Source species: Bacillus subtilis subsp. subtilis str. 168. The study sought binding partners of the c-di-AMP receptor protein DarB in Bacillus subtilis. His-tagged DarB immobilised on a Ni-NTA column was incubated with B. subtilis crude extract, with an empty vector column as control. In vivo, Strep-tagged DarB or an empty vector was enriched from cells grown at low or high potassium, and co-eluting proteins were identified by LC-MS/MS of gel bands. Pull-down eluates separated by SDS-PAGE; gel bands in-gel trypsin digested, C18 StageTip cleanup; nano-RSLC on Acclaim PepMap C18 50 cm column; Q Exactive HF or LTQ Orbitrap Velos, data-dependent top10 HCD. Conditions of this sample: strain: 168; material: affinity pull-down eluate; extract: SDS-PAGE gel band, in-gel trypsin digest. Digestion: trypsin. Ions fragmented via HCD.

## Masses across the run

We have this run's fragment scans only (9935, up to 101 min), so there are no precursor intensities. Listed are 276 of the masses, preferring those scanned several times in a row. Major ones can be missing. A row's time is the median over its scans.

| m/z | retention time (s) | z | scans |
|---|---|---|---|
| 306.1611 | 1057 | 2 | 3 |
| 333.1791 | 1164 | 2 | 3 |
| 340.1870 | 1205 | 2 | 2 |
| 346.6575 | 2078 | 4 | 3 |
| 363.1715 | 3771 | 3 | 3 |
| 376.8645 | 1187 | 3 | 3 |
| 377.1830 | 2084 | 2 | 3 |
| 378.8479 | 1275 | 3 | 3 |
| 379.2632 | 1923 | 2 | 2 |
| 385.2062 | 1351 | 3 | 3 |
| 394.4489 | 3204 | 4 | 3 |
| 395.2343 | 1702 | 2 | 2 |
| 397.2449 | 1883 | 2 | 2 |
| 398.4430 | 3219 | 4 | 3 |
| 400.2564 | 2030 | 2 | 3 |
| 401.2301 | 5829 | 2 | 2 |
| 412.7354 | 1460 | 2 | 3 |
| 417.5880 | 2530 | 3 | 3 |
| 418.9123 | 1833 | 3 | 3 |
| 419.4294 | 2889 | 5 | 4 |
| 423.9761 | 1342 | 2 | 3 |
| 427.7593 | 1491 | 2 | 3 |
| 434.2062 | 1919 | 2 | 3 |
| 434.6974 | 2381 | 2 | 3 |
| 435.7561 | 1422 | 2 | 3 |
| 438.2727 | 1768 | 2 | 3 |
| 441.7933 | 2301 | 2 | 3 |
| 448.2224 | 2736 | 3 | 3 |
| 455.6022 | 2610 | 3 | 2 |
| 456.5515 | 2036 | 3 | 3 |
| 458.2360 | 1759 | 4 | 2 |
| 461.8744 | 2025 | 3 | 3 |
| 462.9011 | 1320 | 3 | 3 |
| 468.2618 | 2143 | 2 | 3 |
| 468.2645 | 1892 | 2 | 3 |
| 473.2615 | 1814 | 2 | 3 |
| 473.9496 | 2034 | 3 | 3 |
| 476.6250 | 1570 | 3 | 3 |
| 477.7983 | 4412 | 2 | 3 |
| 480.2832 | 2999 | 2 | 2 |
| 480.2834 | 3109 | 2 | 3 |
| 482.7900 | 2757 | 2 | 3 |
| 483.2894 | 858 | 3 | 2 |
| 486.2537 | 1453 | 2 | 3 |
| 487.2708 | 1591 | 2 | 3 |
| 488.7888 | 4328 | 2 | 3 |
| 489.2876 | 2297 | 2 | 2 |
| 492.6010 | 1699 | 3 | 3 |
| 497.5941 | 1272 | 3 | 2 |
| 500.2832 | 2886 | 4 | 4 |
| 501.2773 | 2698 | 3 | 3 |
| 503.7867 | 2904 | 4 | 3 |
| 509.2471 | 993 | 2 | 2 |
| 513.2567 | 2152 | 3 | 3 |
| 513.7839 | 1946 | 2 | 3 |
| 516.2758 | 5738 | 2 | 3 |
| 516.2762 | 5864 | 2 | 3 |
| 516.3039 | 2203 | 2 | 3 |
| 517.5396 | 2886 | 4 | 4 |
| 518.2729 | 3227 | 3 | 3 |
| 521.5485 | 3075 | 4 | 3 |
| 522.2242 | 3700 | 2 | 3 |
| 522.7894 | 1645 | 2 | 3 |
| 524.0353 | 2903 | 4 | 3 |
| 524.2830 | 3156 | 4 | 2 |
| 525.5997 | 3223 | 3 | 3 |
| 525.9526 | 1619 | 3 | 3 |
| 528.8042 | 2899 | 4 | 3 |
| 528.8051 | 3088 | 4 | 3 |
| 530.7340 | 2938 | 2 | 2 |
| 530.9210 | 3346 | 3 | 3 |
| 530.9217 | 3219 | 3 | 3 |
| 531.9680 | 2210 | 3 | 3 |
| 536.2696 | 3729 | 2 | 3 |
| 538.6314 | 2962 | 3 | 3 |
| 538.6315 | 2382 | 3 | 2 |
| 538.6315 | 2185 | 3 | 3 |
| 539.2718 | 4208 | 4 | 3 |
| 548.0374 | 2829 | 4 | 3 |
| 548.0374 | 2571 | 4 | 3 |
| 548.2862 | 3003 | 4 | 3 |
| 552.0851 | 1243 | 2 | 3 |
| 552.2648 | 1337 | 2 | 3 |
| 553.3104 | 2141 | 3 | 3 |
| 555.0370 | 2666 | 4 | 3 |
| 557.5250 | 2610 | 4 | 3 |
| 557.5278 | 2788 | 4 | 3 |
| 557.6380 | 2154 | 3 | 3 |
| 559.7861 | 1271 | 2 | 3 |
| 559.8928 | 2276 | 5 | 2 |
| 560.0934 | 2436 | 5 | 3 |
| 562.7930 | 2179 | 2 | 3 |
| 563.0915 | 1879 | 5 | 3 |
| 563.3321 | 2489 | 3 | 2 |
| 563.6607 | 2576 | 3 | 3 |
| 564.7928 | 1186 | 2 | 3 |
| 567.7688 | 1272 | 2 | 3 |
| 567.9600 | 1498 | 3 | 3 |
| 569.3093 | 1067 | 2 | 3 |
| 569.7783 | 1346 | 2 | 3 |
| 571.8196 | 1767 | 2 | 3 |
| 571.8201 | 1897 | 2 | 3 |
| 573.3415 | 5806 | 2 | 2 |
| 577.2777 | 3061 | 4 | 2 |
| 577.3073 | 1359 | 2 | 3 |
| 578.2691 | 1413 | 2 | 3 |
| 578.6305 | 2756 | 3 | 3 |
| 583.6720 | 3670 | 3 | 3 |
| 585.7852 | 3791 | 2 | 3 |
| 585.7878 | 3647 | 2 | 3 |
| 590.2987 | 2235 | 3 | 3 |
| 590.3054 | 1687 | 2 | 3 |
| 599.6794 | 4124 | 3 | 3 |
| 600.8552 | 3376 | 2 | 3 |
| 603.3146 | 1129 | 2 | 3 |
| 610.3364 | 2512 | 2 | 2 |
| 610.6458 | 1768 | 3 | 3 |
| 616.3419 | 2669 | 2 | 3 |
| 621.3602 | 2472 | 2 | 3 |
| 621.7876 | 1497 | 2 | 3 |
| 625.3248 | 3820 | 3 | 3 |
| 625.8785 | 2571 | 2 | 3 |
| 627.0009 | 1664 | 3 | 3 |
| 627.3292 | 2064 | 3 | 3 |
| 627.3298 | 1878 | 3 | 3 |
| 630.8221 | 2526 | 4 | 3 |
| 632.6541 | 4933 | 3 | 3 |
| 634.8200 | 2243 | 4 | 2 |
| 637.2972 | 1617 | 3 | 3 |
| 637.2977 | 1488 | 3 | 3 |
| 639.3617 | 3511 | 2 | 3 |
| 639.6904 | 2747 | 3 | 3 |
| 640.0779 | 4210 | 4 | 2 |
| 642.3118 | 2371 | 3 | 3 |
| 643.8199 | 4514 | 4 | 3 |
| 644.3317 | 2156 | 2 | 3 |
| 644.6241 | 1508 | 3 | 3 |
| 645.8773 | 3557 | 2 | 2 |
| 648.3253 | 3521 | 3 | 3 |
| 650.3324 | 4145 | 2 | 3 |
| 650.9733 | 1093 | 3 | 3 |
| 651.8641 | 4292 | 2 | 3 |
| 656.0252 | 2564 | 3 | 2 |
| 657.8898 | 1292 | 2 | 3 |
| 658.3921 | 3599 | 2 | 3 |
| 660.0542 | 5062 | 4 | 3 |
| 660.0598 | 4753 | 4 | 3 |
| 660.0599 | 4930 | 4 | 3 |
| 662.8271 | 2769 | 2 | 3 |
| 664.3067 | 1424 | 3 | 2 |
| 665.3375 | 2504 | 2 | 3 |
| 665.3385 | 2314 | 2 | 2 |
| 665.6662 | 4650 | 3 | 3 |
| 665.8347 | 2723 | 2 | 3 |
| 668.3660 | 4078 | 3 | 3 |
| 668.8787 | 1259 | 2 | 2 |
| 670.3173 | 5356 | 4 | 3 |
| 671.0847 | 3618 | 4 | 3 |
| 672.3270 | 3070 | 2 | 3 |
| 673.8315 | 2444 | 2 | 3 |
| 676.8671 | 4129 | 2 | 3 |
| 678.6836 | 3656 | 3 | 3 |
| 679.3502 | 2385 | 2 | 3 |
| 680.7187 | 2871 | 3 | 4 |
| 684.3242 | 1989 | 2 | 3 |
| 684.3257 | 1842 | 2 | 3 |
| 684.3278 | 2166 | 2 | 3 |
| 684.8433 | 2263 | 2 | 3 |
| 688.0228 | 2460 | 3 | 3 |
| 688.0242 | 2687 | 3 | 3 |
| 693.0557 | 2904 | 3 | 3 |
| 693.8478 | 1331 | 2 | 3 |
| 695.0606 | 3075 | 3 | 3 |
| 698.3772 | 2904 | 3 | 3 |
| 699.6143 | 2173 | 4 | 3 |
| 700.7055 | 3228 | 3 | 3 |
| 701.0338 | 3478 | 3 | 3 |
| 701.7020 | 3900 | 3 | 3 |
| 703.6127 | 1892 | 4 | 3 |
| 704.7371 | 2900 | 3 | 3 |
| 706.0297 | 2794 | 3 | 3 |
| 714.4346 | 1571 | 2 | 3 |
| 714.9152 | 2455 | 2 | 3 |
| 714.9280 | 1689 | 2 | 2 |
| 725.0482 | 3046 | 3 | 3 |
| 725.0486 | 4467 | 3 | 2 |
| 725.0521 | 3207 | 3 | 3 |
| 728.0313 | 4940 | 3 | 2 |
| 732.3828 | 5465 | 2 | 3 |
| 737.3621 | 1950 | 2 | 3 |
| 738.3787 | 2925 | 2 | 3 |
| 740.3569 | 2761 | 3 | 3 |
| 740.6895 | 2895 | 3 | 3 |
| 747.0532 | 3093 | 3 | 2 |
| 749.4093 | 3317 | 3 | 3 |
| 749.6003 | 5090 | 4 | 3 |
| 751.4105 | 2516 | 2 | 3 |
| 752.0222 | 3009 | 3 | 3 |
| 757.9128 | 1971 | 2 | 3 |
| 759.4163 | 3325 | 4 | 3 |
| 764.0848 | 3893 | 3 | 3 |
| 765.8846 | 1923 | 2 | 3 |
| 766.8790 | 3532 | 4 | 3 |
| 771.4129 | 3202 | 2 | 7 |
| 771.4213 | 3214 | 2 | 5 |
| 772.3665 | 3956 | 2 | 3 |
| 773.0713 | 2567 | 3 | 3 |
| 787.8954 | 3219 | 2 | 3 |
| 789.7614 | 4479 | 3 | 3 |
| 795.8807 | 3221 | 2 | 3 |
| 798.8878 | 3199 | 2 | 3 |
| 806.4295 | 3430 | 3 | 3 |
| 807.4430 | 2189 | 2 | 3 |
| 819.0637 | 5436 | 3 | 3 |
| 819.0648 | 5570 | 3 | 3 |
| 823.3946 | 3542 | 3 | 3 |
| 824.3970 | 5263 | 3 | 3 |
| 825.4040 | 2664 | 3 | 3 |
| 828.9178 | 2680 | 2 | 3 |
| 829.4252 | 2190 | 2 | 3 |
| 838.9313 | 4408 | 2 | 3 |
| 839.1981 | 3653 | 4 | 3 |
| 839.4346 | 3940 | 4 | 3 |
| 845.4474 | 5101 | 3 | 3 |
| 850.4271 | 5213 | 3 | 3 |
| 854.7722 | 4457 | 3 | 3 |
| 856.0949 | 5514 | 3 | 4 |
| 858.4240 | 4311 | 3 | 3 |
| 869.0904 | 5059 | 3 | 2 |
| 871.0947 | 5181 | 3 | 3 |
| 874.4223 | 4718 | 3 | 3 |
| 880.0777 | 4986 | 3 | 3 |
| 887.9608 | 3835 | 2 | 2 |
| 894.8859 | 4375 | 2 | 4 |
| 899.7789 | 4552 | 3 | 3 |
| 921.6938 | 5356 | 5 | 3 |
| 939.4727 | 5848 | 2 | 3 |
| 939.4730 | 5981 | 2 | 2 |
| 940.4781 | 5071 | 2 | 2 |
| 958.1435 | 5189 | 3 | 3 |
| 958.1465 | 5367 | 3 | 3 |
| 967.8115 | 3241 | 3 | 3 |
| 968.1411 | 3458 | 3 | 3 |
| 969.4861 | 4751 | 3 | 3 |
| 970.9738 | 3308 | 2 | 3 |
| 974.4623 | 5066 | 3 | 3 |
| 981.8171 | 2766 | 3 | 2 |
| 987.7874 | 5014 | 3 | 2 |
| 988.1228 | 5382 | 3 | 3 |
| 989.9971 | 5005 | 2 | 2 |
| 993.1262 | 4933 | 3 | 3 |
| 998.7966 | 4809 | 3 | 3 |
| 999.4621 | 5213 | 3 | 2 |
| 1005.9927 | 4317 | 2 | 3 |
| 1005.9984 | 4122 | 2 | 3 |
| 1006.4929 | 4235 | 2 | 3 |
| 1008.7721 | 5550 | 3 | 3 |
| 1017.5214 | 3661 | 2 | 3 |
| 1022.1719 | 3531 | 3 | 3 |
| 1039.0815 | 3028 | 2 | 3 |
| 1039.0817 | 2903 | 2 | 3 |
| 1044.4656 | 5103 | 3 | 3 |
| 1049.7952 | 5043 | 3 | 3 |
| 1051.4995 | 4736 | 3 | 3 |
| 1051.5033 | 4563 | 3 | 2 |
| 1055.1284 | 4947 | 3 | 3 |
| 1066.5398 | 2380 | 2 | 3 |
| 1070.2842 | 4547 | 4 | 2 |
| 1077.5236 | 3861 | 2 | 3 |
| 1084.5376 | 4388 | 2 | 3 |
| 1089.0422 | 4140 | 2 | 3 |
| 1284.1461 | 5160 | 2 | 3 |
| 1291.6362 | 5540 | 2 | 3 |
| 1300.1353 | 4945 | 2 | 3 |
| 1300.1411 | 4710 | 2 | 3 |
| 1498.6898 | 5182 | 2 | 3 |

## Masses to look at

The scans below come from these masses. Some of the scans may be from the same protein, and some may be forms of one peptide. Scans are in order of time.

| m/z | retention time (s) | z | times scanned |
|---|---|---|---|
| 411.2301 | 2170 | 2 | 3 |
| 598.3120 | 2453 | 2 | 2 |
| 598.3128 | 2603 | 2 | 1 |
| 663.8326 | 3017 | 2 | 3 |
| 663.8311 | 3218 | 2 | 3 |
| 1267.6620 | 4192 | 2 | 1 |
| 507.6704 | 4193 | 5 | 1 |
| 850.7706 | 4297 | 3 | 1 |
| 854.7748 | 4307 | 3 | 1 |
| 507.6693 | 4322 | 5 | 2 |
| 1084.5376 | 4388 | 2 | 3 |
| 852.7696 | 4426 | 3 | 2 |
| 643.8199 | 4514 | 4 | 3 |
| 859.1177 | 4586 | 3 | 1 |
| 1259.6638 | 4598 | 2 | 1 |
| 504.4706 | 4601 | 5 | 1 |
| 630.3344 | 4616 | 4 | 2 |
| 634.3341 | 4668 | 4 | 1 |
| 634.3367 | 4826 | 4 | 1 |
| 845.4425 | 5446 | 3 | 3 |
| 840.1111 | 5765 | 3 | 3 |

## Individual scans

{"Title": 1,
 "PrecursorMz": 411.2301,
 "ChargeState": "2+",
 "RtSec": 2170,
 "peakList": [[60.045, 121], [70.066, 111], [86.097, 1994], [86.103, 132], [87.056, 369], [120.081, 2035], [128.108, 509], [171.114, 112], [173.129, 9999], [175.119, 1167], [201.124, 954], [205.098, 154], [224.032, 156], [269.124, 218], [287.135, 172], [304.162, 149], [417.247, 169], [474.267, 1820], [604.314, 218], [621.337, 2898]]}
Interpretation: SIFGLER
Reliability: confident
Other contenders: none close
Assignments: 175.119 y1; 304.162 y2; 417.247 y3; 474.267 y4; 621.337 y5; 201.124 b2; 287.135 y2-NH3; 604.314 y5-NH3; 60.045 a1; 173.129 a2; 171.114 GL internal; 205.098 FG internal; 86.097 Imm-L/I; 120.081 Imm-F

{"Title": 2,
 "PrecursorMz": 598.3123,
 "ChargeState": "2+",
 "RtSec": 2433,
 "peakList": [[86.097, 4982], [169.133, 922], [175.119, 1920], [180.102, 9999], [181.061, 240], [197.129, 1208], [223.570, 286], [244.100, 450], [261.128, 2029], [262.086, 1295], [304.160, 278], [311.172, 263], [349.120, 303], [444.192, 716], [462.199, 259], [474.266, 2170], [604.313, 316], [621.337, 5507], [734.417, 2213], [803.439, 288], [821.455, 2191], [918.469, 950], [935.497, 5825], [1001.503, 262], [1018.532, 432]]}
Against scan 1, this peptide measures about 374.16 Da heavier. Recurring here: scan 1's y1, y2, y4 and y5.
Interpretation: IM(ox)NSIFGLER
Reliability: confident
Other contenders: none close
Assignments: 175.119 y1; 304.160 y2; 474.266 y4; 621.337 y5; 311.172 y5++; 734.417 y6; 821.455 y7; 935.497 y8; 261.128 b2; 462.199 b4; 604.313 y5-NH3; 803.439 y7-H2O; 918.469 y8-NH3; 1018.532 y9-CH4SO; 197.129 b2-CH4SO; 444.192 b4-H2O; 262.086 M(ox)N internal; 349.120 M(ox)NS internal; 86.097 Imm-L/I

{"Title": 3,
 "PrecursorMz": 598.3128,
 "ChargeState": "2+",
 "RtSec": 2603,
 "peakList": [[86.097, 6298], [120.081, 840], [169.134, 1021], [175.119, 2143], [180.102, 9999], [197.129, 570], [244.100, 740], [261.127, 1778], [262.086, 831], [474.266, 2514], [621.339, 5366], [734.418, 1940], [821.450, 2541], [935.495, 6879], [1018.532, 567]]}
The same precursor as scan 2, but 3 min later. Recurring here: that scan's b2, y1, y4, y5, y6, y7 and y8.
Interpretation: IM(ox)NSIFGLER
Reliability: confident
Other contenders: none close
Assignments: 175.119 y1; 474.266 y4; 621.339 y5; 734.418 y6; 821.450 y7; 935.495 y8; 261.127 b2; 1018.532 y9-CH4SO; 197.129 b2-CH4SO; 262.086 M(ox)N internal; 86.097 Imm-L/I; 120.081 Imm-F

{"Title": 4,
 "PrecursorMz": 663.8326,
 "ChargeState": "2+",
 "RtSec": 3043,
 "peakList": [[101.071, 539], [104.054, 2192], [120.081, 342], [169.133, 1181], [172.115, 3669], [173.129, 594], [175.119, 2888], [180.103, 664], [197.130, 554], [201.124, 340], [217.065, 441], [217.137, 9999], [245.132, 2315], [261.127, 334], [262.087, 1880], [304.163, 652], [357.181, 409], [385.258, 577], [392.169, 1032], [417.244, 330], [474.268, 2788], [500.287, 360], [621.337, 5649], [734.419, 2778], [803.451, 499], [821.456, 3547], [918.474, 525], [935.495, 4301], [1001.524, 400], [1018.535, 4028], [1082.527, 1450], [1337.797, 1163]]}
Compared with scan 3, this peptide measures about 131.04 Da heavier. Shared peaks include scan 3's y1, y4, y5, y6, y7 and y8. Moved by the same mass: scan 3's b2 to 392.169 (b3 here).
Interpretation: MIM(ox)NSIFGLER
Reliability: confident
Other contenders: none close
Assignments: 175.119 y1; 304.163 y2; 417.244 y3; 474.268 y4; 621.337 y5; 734.419 y6; 821.456 y7; 935.495 y8; 1082.527 y9; 245.132 b2; 392.169 b3; 803.451 y7-H2O; 918.474 y8-NH3; 1018.535 y9-CH4SO; 217.137 a2; 173.129 SI-CO internal; 201.124 SI internal; 261.127 IM(ox) internal; 262.087 M(ox)N internal; 104.054 Imm-M; 120.081 Imm-F

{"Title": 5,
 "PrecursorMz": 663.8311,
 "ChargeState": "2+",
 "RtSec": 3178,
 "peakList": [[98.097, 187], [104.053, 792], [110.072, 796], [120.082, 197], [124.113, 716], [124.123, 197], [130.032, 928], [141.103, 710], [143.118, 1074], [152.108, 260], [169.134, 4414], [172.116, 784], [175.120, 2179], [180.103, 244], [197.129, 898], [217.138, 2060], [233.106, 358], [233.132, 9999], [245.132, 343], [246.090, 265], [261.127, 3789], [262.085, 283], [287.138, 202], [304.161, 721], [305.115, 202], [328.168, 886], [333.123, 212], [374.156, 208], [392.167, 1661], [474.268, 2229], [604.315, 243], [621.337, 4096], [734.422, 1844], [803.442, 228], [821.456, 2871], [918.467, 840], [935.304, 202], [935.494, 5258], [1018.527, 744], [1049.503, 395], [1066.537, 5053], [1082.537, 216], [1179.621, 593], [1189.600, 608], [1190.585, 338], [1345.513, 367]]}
The same precursor as scan 4, but 2 min later. A modification may sit on another residue here, which would move the fragments between the two sites. Recurring here: scan 4's b3, y1, y2, y4, y5, y6, y7 and y8.
Interpretation: M(ox)IMNSIFGLER
Reliability: confident
Other contenders: none close
Assignments: 175.120 y1; 304.161 y2; 474.268 y4; 621.337 y5; 734.422 y6; 821.456 y7; 935.494 y8; 1066.537 y9; 1179.621 y10; 261.127 b2; 392.167 b3; 287.138 y2-NH3; 604.315 y5-NH3; 803.442 y7-H2O; 918.467 y8-NH3; 1049.503 y9-NH3; 197.129 b2-CH4SO; 328.168 b3-CH4SO; 374.156 b3-H2O; 233.132 a2; 217.138 IM-CO internal; 245.132 IM internal; 246.090 MN internal; 333.123 MNS internal; 104.053 Imm-M; 120.082 Imm-F

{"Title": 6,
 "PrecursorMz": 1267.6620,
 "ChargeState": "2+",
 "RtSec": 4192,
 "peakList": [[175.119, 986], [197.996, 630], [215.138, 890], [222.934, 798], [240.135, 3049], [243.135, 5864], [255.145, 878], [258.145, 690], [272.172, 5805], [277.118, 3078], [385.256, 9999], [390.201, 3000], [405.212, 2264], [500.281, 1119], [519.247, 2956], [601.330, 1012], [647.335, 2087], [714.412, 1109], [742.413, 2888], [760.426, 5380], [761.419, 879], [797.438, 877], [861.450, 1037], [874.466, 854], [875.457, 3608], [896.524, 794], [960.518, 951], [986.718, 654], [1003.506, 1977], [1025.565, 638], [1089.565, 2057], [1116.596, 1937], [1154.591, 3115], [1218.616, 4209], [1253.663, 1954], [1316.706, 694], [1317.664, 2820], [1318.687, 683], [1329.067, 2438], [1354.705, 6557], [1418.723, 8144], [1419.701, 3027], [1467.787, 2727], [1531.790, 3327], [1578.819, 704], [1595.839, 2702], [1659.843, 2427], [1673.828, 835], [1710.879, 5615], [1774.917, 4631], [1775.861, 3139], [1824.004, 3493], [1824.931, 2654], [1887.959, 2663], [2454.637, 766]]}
Interpretation: IEFEKLDQITVEEVM(ox)LTDIPR
Reliability: confident
Other contenders: none close
Assignments: 175.119 y1; 272.172 y2; 385.256 y3; 500.281 y4; 601.330 y5; 714.412 y6; 861.450 y7; 960.518 y8; 1089.565 y9; 1218.616 y10; 1317.664 y11; 1418.723 y12; 1531.790 y13; 1659.843 y14; 1774.917 y15; 1887.959 y16; 243.135 b2; 390.201 b3; 519.247 b4; 647.335 b5; 760.426 b6; 875.457 b7; 1003.506 b8; 1116.596 b9; 1316.706 b11; 255.145 y2-NH3; 896.524 y8-CH4SO; 1025.565 y9-CH4SO; 1710.879 y15-CH4SO; 742.413 b6-H2O; 215.138 a2; 240.135 EK-H2O internal; 258.145 EK internal; 277.118 EF internal; 405.212 FEK internal

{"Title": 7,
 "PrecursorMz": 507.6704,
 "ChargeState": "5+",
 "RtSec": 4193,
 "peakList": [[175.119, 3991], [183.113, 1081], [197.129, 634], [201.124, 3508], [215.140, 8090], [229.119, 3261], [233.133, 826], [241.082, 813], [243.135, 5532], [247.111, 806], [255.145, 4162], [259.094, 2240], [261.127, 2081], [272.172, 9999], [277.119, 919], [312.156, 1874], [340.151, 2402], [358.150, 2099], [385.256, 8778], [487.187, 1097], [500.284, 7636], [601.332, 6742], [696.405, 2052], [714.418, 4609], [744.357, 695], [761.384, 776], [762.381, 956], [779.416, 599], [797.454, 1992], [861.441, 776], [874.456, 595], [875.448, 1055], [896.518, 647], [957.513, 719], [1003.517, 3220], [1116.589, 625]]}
The same neutral mass as scan 6, in a different charge state and at about the same time. Recurring here: scan 6's b9, y1, y2, y3, y4, y5, y6 and y7.
Interpretation: IEFEKLDQITVEEVM(ox)LTDIPR
Reliability: confident
Other contenders: none close
Assignments: 175.119 y1; 272.172 y2; 385.256 y3; 500.284 y4; 601.332 y5; 714.418 y6; 861.441 y7; 243.135 b2; 875.448 b7; 1003.517 b8; 1116.589 b9; 255.145 y2-NH3; 696.405 y6-H2O; 797.454 y7-CH4SO; 896.518 y8-CH4SO; 215.140 a2; 183.113 TV-H2O internal; 201.124 TV internal; 229.119 LD internal; 233.133 M(ox)L-CO internal; 241.082 EE-H2O internal; 247.111 VM(ox) internal; 259.094 EE internal; 261.127 M(ox)L internal; 277.119 EF internal

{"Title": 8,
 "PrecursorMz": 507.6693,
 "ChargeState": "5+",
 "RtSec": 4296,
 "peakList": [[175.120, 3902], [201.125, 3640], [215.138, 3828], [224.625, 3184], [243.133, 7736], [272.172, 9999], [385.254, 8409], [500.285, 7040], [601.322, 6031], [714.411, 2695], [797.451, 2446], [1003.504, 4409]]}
The same neutral mass as scan 6, in a different charge state, but 2 min later. Recurring here: that scan's b2, b8, y1, y2, y3, y4, y5 and y6.
Interpretation: IEFEKLDQITVEEVM(ox)LTDIPR
Reliability: fairly confident
Other contenders: none close
Assignments: 175.120 y1; 272.172 y2; 385.254 y3; 500.285 y4; 601.322 y5; 714.411 y6; 243.133 b2; 1003.504 b8; 797.451 y7-CH4SO; 215.138 a2; 201.125 TV internal

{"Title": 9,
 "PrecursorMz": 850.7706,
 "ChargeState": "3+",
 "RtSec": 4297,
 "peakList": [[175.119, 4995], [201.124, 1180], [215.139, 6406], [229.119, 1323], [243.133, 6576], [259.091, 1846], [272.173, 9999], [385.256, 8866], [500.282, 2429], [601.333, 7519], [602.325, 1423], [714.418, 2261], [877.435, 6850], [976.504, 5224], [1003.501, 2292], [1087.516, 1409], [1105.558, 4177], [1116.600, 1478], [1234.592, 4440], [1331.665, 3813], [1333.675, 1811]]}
Compared with scan 7, the neutral mass is about 15.97 Da heavier. The peaks in common include scan 7's b8, b9, y1, y2, y3, y4, y5 and y6. Moved by the same mass: scan 7's y7 to 877.435.
Interpretation: IEFEKLDQITVEEVM(diox)LTDIPR
Reliability: fairly confident
Other contenders: none close
Assignments: 175.119 y1; 272.173 y2; 385.256 y3; 500.282 y4; 601.333 y5; 714.418 y6; 877.435 y7; 976.504 y8; 1105.558 y9; 1234.592 y10; 1333.675 y11; 243.133 b2; 1003.501 b8; 1116.600 b9; 215.139 a2; 201.124 TV internal; 229.119 LD internal; 259.091 EE internal

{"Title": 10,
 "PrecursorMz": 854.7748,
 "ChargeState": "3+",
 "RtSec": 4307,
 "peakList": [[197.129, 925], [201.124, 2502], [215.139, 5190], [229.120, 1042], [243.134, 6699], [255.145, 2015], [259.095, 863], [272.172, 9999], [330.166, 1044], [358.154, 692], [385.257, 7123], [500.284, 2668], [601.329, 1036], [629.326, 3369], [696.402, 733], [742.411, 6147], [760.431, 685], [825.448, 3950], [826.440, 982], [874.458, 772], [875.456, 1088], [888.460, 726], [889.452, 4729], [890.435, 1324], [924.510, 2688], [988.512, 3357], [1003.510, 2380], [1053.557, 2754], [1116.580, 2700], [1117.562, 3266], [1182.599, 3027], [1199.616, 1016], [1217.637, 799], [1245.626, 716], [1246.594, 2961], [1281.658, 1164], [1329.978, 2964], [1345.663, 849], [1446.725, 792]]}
Against scan 7, this peptide measures about 27.99 Da heavier. The peaks in common include scan 7's b2, b7, b8, b9, y2, y3 and y4. Moved by the same mass: scan 7's y5 to 629.326, y6 to 742.411.
Interpretation: IEFEKLDQITVEEVM(ox)LT(fo)DIPR
Reliability: fairly confident
Other contenders: none close
Assignments: 272.172 y2; 385.257 y3; 500.284 y4; 629.326 y5; 742.411 y6; 889.452 y7; 988.512 y8; 1117.562 y9; 1246.594 y10; 1345.663 y11; 1446.725 y12; 243.134 b2; 760.431 b6; 875.456 b7; 1003.510 b8; 1116.580 b9; 1217.637 b10; 255.145 y2-NH3; 825.448 y7-CH4SO; 924.510 y8-CH4SO; 1053.557 y9-CH4SO; 1182.599 y10-CH4SO; 1199.616 b10-H2O; 215.139 a2; 1281.658 p++; 201.124 TV internal; 229.120 LD internal; 259.095 EE internal; 330.166 TVE internal

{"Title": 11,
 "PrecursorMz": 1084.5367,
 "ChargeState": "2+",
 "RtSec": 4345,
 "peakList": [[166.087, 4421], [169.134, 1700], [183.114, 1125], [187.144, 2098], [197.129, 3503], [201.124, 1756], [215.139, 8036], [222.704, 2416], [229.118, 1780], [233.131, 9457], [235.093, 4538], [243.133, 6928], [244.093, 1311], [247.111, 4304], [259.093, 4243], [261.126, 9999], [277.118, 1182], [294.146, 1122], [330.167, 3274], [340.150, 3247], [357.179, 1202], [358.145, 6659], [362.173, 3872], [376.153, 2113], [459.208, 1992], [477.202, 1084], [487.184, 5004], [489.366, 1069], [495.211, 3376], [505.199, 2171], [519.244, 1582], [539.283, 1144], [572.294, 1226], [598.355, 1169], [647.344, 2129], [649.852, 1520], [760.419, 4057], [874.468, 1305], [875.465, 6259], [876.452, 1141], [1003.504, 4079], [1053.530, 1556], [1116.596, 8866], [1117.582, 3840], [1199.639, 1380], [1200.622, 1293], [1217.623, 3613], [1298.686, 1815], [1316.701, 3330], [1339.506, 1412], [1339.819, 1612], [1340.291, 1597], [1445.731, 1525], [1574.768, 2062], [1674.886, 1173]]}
Relative to scan 6, this peptide measures about 366.25 Da lighter. Shared peaks include that scan's b2, b4, b5, b6, b7, b8, b9 and b11. Moved by the same mass: that scan's y7 to 495.211 (y4 here).
Interpretation: IEFEKLDQITVEEVM(ox)LTD
Reliability: confident
Other contenders: none close
Assignments: 235.093 y2; 495.211 y4; 243.133 b2; 519.244 b4; 647.344 b5; 760.419 b6; 875.465 b7; 1003.504 b8; 1116.596 b9; 1217.623 b10; 1316.701 b11; 1445.731 b12; 1574.768 b13; 330.167 y3-H2O; 477.202 y4-H2O; 1199.639 b10-H2O; 1200.622 b10-NH3; 1298.686 b11-H2O; 649.852 b11-H2O++; 215.139 a2; 183.114 TV-H2O internal; 201.124 TV internal; 229.118 LD internal; 233.131 M(ox)L-CO internal; 244.093 DQ internal; 247.111 VM(ox) internal; 259.093 EE internal; 261.126 M(ox)L internal; 277.118 EF internal; 362.173 M(ox)LT internal; 376.153 EVM(ox) internal; 459.208 TVEE internal

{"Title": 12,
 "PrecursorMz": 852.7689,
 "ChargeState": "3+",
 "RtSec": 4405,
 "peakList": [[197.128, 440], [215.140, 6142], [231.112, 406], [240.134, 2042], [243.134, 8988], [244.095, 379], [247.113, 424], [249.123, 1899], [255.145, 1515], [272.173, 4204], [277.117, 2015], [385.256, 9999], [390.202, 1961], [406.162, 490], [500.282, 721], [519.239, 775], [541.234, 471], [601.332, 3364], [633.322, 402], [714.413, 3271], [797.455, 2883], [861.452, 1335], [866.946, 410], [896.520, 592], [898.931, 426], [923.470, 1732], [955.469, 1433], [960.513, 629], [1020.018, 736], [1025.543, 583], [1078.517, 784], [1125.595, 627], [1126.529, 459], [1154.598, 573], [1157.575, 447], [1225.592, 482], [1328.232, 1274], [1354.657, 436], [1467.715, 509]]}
Relative to scan 7, the neutral mass is about 21.97 Da heavier. The peaks in common include scan 7's b2, y2, y3, y4, y5, y6 and y7.
Interpretation: IEFEKLDQITVEEVM(ox)LTDIPR with a sodium ion in place of a proton (+21.982 Da) (unlocalised)
Reliability: fairly confident
Other contenders: none close
Assignments: 272.173 y2; 385.256 y3; 500.282 y4; 601.332 y5; 714.413 y6; 861.452 y7; 960.513 y8; 898.931 y15++; 955.469 y16++; 1157.575 y19++; 243.134 b2; 390.202 b3; 519.239 b4; 1467.715 b12; 255.145 y2-NH3; 797.455 y7-CH4SO; 896.520 y8-CH4SO; 1154.598 y10-CH4SO; 1020.018 b17-H2O++; 215.140 a2; 247.113 VM(ox) internal; 249.123 EF-CO internal; 277.117 EF internal; 406.162 EFE internal

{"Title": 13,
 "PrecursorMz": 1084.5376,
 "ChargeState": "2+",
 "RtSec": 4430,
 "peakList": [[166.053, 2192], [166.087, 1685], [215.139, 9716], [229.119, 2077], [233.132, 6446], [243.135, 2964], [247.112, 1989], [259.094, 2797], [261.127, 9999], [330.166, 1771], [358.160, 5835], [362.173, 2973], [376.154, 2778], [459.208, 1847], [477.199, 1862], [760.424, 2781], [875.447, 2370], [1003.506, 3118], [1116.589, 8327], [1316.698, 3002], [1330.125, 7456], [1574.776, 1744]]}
Same precursor as scan 11. The peaks in common include scan 11's b2, b6, b7, b8, b9, b11 and b13.
Interpretation: IEFEKLDQITVEEVM(ox)LTD
Reliability: fairly confident
Other contenders: none close
Assignments: 243.135 b2; 760.424 b6; 875.447 b7; 1003.506 b8; 1116.589 b9; 1316.698 b11; 1574.776 b13; 330.166 y3-H2O; 477.199 y4-H2O; 215.139 a2; 229.119 LD internal; 233.132 M(ox)L-CO internal; 247.112 VM(ox) internal; 259.094 EE internal; 261.127 M(ox)L internal; 358.160 VEE internal; 362.173 M(ox)LT internal; 376.154 EVM(ox) internal; 459.208 TVEE internal

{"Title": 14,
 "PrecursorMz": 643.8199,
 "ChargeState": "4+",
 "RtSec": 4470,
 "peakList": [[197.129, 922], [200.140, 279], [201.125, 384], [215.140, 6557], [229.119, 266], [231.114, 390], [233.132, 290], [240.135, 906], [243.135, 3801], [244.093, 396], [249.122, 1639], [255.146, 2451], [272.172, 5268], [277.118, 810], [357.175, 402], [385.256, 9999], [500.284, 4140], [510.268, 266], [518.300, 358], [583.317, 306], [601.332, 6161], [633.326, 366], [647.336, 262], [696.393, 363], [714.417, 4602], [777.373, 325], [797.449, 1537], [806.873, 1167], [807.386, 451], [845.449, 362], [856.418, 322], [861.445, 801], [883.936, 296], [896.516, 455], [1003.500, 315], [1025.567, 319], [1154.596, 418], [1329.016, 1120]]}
Compared with scan 7, this peptide measures about 37.93 Da heavier. Shared peaks include that scan's b2, b8, y2, y3, y4, y5, y6 and y7.
Interpretation: IEFEKLDQITVEEVM(ox)LTDIPR + a calcium ion in place of two protons (+37.947 Da) (site open)
Reliability: fairly confident
Other contenders: none close
Assignments: 272.172 y2; 385.256 y3; 500.284 y4; 601.332 y5; 714.417 y6; 861.445 y7; 777.373 y19+++; 243.135 b2; 647.336 b5; 1003.500 b8; 806.873 b13++; 856.418 b14++; 255.146 y2-NH3; 583.317 y5-H2O; 797.449 y7-CH4SO; 896.516 y8-CH4SO; 1025.567 y9-CH4SO; 215.140 a2; 201.125 TV internal; 229.119 LD internal; 244.093 DQ internal; 249.122 EF-CO internal; 277.118 EF internal; 357.175 LDQ internal; 518.300 FEKL internal

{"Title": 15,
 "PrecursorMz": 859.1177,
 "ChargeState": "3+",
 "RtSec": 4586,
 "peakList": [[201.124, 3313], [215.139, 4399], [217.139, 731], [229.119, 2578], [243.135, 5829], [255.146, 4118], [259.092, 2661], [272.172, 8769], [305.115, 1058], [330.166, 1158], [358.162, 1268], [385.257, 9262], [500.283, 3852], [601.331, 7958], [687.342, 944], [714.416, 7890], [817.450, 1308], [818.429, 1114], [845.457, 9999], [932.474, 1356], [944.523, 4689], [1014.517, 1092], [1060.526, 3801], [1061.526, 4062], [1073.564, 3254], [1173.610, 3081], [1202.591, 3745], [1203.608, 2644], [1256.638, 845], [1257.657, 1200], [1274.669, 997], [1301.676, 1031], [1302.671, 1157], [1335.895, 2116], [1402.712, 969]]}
Interpretation: IEFEK(cam)LDQITVEEVMLTDIPR
Reliability: tentative
Other contenders: IEFE(cam)KLDQITVEEVMLTDIPR [doubtful]
Assignments, assuming the first: 272.172 y2; 385.257 y3; 500.283 y4; 601.331 y5; 714.416 y6; 845.457 y7; 944.523 y8; 1073.564 y9; 1202.591 y10; 1301.676 y11; 1402.712 y12; 243.135 b2; 817.450 b6; 932.474 b7; 1060.526 b8; 1173.610 b9; 1274.669 b10; 255.146 y2-NH3; 687.342 b5-NH3; 1256.638 b10-H2O; 215.139 a2; 201.124 TV internal; 229.119 LD internal; 259.092 EE internal; 330.166 TVE internal; 358.162 VEE internal; 1061.526 b8 13C; 1302.671 y11 13C

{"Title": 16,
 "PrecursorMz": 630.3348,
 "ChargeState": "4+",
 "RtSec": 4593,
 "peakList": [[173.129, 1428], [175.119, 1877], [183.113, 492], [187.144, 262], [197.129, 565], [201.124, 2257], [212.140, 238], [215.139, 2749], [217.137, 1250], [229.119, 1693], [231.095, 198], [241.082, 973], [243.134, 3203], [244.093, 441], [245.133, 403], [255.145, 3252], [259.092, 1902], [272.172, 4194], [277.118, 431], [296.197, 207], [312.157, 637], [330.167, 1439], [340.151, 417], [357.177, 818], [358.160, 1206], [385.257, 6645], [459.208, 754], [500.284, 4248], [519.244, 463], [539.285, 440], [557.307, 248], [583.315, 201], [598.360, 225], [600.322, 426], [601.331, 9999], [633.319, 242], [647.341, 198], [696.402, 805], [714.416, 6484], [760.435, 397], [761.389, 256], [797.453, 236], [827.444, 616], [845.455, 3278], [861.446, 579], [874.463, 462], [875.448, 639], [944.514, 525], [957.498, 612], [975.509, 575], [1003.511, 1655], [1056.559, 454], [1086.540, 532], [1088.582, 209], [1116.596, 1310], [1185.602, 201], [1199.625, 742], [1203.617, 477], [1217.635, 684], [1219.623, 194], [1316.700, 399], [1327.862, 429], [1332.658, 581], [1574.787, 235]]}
Against scan 6, this peptide measures about 16.00 Da lighter. Shared peaks include scan 6's b9, b11, y1, y2, y3, y4, y5 and y6. Shifted by that mass: that scan's y7 to 845.455.
Interpretation: IEFEKLDQITVEEVMLTDIPR
Reliability: confident
Other contenders: none close
Assignments: 175.119 y1; 272.172 y2; 385.257 y3; 500.284 y4; 601.331 y5; 714.416 y6; 845.455 y7; 243.134 b2; 519.244 b4; 647.341 b5; 875.448 b7; 1003.511 b8; 1116.596 b9; 1217.635 b10; 1316.700 b11; 1574.787 b13; 255.145 y2-NH3; 583.315 y5-H2O; 696.402 y6-H2O; 827.444 y7-H2O; 1199.625 b10-H2O; 600.322 b10-H2O++; 215.139 a2; 975.509 a8; 173.129 TV-CO internal; 183.113 TV-H2O internal; 201.124 TV internal; 217.137 ML-CO internal; 229.119 LD internal; 241.082 EE-H2O internal; 244.093 DQ internal; 245.133 ML internal; 259.092 EE internal; 277.118 EF internal; 312.157 TVE-H2O internal; 330.167 TVE internal; 340.151 VEE-H2O internal; 357.177 LDQ internal; 358.160 VEE internal; 459.208 TVEE internal

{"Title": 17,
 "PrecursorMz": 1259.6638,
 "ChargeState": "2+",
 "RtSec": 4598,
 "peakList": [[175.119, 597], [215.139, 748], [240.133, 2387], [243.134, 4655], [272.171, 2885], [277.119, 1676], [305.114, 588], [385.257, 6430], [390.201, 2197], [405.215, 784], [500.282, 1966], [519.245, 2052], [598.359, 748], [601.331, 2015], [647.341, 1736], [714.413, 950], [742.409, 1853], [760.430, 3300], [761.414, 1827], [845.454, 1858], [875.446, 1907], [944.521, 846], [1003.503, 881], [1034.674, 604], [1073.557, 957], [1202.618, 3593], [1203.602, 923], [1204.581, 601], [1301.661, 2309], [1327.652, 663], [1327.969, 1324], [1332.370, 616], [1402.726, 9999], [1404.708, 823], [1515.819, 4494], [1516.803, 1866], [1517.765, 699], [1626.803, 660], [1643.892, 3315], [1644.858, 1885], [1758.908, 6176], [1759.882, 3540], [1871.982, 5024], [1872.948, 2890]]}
The same neutral mass as scan 16, in a different charge state and at about the same time. Shared peaks include scan 16's b8, y1, y2, y3, y4, y5, y6 and y7.
Interpretation: IEFEKLDQITVEEVMLTDIPR
Reliability: confident
Other contenders: none close
Assignments: 175.119 y1; 272.171 y2; 385.257 y3; 500.282 y4; 601.331 y5; 714.413 y6; 845.454 y7; 944.521 y8; 1073.557 y9; 1202.618 y10; 1301.661 y11; 1402.726 y12; 1515.819 y13; 1643.892 y14; 1758.908 y15; 1871.982 y16; 243.134 b2; 390.201 b3; 519.245 b4; 647.341 b5; 760.430 b6; 875.446 b7; 1003.503 b8; 742.409 b6-H2O; 215.139 a2; 277.119 EF internal; 405.215 FEK internal

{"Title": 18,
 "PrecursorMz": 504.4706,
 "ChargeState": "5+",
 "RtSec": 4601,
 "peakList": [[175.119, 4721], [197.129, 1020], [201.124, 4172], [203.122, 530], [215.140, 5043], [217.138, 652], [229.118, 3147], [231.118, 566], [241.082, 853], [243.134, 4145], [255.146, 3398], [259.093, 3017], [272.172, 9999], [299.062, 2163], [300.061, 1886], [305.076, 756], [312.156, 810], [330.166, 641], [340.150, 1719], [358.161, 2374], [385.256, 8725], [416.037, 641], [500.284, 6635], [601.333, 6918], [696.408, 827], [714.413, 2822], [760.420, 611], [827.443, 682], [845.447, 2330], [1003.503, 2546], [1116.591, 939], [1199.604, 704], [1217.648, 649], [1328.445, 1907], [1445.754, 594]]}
Same neutral mass as scan 17, at another charge and at about the same time. Recurring here: that scan's b8, y1, y2, y3, y4, y5, y6 and y7.
Interpretation: IEFEKLDQITVEEVMLTDIPR
Reliability: confident
Other contenders: none close
Assignments: 175.119 y1; 272.172 y2; 385.256 y3; 500.284 y4; 601.333 y5; 714.413 y6; 845.447 y7; 243.134 b2; 760.420 b6; 1003.503 b8; 1116.591 b9; 1217.648 b10; 1445.754 b12; 255.146 y2-NH3; 696.408 y6-H2O; 827.443 y7-H2O; 215.140 a2; 201.124 TV internal; 203.122 VM-CO internal; 229.118 LD internal; 231.118 VM internal; 241.082 EE-H2O internal; 259.093 EE internal; 312.156 TVE-H2O internal; 330.166 TVE internal; 340.150 VEE-H2O internal; 358.161 VEE internal

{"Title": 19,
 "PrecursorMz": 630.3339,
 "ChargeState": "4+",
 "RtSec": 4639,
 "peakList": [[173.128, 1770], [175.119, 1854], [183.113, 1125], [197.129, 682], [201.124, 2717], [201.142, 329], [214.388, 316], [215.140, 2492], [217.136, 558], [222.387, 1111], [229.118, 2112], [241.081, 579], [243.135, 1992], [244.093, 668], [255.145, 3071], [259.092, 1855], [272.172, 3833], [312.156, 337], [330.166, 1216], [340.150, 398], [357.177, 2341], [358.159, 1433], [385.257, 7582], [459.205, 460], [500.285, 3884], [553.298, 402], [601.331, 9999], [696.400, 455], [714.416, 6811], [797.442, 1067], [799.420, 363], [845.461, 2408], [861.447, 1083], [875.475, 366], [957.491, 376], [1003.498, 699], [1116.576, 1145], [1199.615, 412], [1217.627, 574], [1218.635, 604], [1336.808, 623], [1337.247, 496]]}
The same precursor as scan 16. Shared peaks include scan 16's b2, y1, y2, y3, y4, y5, y6 and y7.
Interpretation: IEFEKLDQITVEEVMLTDIPR
Reliability: confident
Other contenders: none close
Assignments: 175.119 y1; 272.172 y2; 385.257 y3; 500.285 y4; 601.331 y5; 714.416 y6; 845.461 y7; 243.135 b2; 255.145 y2-NH3; 696.400 y6-H2O; 215.140 a2; 173.128 TV-CO internal; 183.113 TV-H2O internal; 201.124 TV internal; 229.118 LD internal; 241.081 EE-H2O internal; 244.093 DQ internal; 259.092 EE internal; 312.156 TVE-H2O internal; 330.166 TVE internal; 340.150 VEE-H2O internal; 357.177 LDQ internal; 358.159 VEE internal

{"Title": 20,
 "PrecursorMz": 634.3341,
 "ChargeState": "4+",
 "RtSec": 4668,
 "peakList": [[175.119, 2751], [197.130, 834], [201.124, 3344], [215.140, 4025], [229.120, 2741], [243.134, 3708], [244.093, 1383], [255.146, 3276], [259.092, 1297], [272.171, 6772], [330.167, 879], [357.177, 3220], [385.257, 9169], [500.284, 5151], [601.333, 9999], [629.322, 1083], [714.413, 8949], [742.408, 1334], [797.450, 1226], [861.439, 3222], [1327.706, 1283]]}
Same neutral mass as scan 6, at another charge, but 8 min later. The peaks in common include scan 6's b2, y1, y2, y3, y4, y5, y6 and y7.
Interpretation: IEFEKLDQITVEEVM(ox)LTDIPR
Reliability: fairly confident
Other contenders: none close
Assignments: 175.119 y1; 272.171 y2; 385.257 y3; 500.284 y4; 601.333 y5; 714.413 y6; 861.439 y7; 243.134 b2; 255.146 y2-NH3; 797.450 y7-CH4SO; 629.322 b5-H2O; 742.408 b6-H2O; 215.140 a2; 201.124 TV internal; 229.120 LD internal; 244.093 DQ internal; 259.092 EE internal; 330.167 TVE internal; 357.177 LDQ internal

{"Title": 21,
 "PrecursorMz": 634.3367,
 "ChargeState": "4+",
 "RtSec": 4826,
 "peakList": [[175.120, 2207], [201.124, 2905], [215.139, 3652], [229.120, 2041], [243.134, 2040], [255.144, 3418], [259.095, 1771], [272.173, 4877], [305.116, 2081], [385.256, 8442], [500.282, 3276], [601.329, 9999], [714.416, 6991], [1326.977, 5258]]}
The same neutral mass as scan 7, at another charge, but 11 min later. Shared peaks include that scan's b2, y1, y2, y3, y4, y5 and y6.
Interpretation: IEFEKLDQITVEEVM(ox)LTDIPR
Reliability: fairly confident
Other contenders: none close
Assignments: 175.120 y1; 272.173 y2; 385.256 y3; 500.282 y4; 601.329 y5; 714.416 y6; 243.134 b2; 255.144 y2-NH3; 215.139 a2; 201.124 TV internal; 229.120 LD internal; 259.095 EE internal

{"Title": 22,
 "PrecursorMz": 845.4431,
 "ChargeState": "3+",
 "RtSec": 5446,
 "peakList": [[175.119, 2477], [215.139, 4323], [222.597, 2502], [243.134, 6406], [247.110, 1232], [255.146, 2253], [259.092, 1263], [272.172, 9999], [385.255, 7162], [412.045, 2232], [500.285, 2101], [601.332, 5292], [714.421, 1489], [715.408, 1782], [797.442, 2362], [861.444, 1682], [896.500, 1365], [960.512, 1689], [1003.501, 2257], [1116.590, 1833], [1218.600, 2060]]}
The same neutral mass as scan 20, at another charge, but 13 min later. Shared peaks include that scan's b2, y1, y2, y3, y4, y5, y6 and y7.
Interpretation: IEFEKLDQITVEEVM(ox)LTDIPR
Reliability: confident
Other contenders: none close
Assignments: 175.119 y1; 272.172 y2; 385.255 y3; 500.285 y4; 601.332 y5; 714.421 y6; 861.444 y7; 960.512 y8; 1218.600 y10; 243.134 b2; 1003.501 b8; 1116.590 b9; 255.146 y2-NH3; 215.139 a2; 247.110 VM(ox) internal; 259.092 EE internal

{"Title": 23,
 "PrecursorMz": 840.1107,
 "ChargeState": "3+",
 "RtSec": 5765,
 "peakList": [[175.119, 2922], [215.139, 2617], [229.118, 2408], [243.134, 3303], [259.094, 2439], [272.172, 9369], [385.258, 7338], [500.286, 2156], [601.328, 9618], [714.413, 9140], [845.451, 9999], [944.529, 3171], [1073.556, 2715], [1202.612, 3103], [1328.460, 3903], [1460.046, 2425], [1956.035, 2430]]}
The same neutral mass as scan 16, at another charge, but 20 min later. Shared peaks include scan 16's b2, y1, y2, y3, y4, y5, y6 and y7.
Interpretation: IEFEKLDQITVEEVMLTDIPR
Reliability: confident
Other contenders: none close
Assignments: 175.119 y1; 272.172 y2; 385.258 y3; 500.286 y4; 601.328 y5; 714.413 y6; 845.451 y7; 944.529 y8; 1073.556 y9; 1202.612 y10; 243.134 b2; 215.139 a2; 229.118 LD internal; 259.094 EE internal

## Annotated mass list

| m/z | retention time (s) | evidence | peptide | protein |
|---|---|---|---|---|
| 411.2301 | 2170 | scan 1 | SIFGLER | darB |
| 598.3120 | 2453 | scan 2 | IM(ox)NSIFGLER | darB |
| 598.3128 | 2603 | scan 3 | IM(ox)NSIFGLER | darB |
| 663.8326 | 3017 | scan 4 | MIM(ox)NSIFGLER | darB |
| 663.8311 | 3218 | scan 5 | M(ox)IMNSIFGLER | darB |
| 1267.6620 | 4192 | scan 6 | IEFEKLDQITVEEVM(ox)LTDIPR | darB |
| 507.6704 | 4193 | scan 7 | IEFEKLDQITVEEVM(ox)LTDIPR | darB |
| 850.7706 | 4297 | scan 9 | IEFEKLDQITVEEVM(diox)LTDIPR | darB |
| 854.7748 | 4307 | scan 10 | IEFEKLDQITVEEVM(ox)LT(fo)DIPR | darB |
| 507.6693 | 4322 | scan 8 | IEFEKLDQITVEEVM(ox)LTDIPR | darB |
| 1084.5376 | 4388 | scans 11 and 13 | IEFEKLDQITVEEVM(ox)LTD | darB |
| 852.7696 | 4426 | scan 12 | IEFEKLDQITVEEVM(ox)LTDIPR + a sodium ion in place of a proton (+21.982 Da) (site open) | darB |
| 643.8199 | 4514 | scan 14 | IEFEKLDQITVEEVM(ox)LTDIPR with a calcium ion in place of two protons (+37.947 Da); the site is not settled | darB |
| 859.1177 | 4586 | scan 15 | IEFEK(cam)LDQITVEEVMLTDIPR (only a guess) | darB, if the peptide is right |
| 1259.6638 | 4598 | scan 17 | IEFEKLDQITVEEVMLTDIPR | darB |
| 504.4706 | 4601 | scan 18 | IEFEKLDQITVEEVMLTDIPR | darB |
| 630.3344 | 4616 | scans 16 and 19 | IEFEKLDQITVEEVMLTDIPR | darB |
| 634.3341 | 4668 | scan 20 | IEFEKLDQITVEEVM(ox)LTDIPR | darB |
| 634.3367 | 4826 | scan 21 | IEFEKLDQITVEEVM(ox)LTDIPR | darB |
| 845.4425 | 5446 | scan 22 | IEFEKLDQITVEEVM(ox)LTDIPR | darB |
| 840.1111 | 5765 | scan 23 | IEFEKLDQITVEEVMLTDIPR | darB |

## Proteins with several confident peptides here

- Scans 1, 2, 3, 4, 5, 6, 7, 8, 9, 10, 11, 12, 13, 14, 16, 17, 18, 19, 20, 21, 22 and 23: 5 peptides of Cyclic di-AMP receptor B (darB, O31698). These scans cover residues 65-96 of its 147 residues. Scan 15 may belong here too.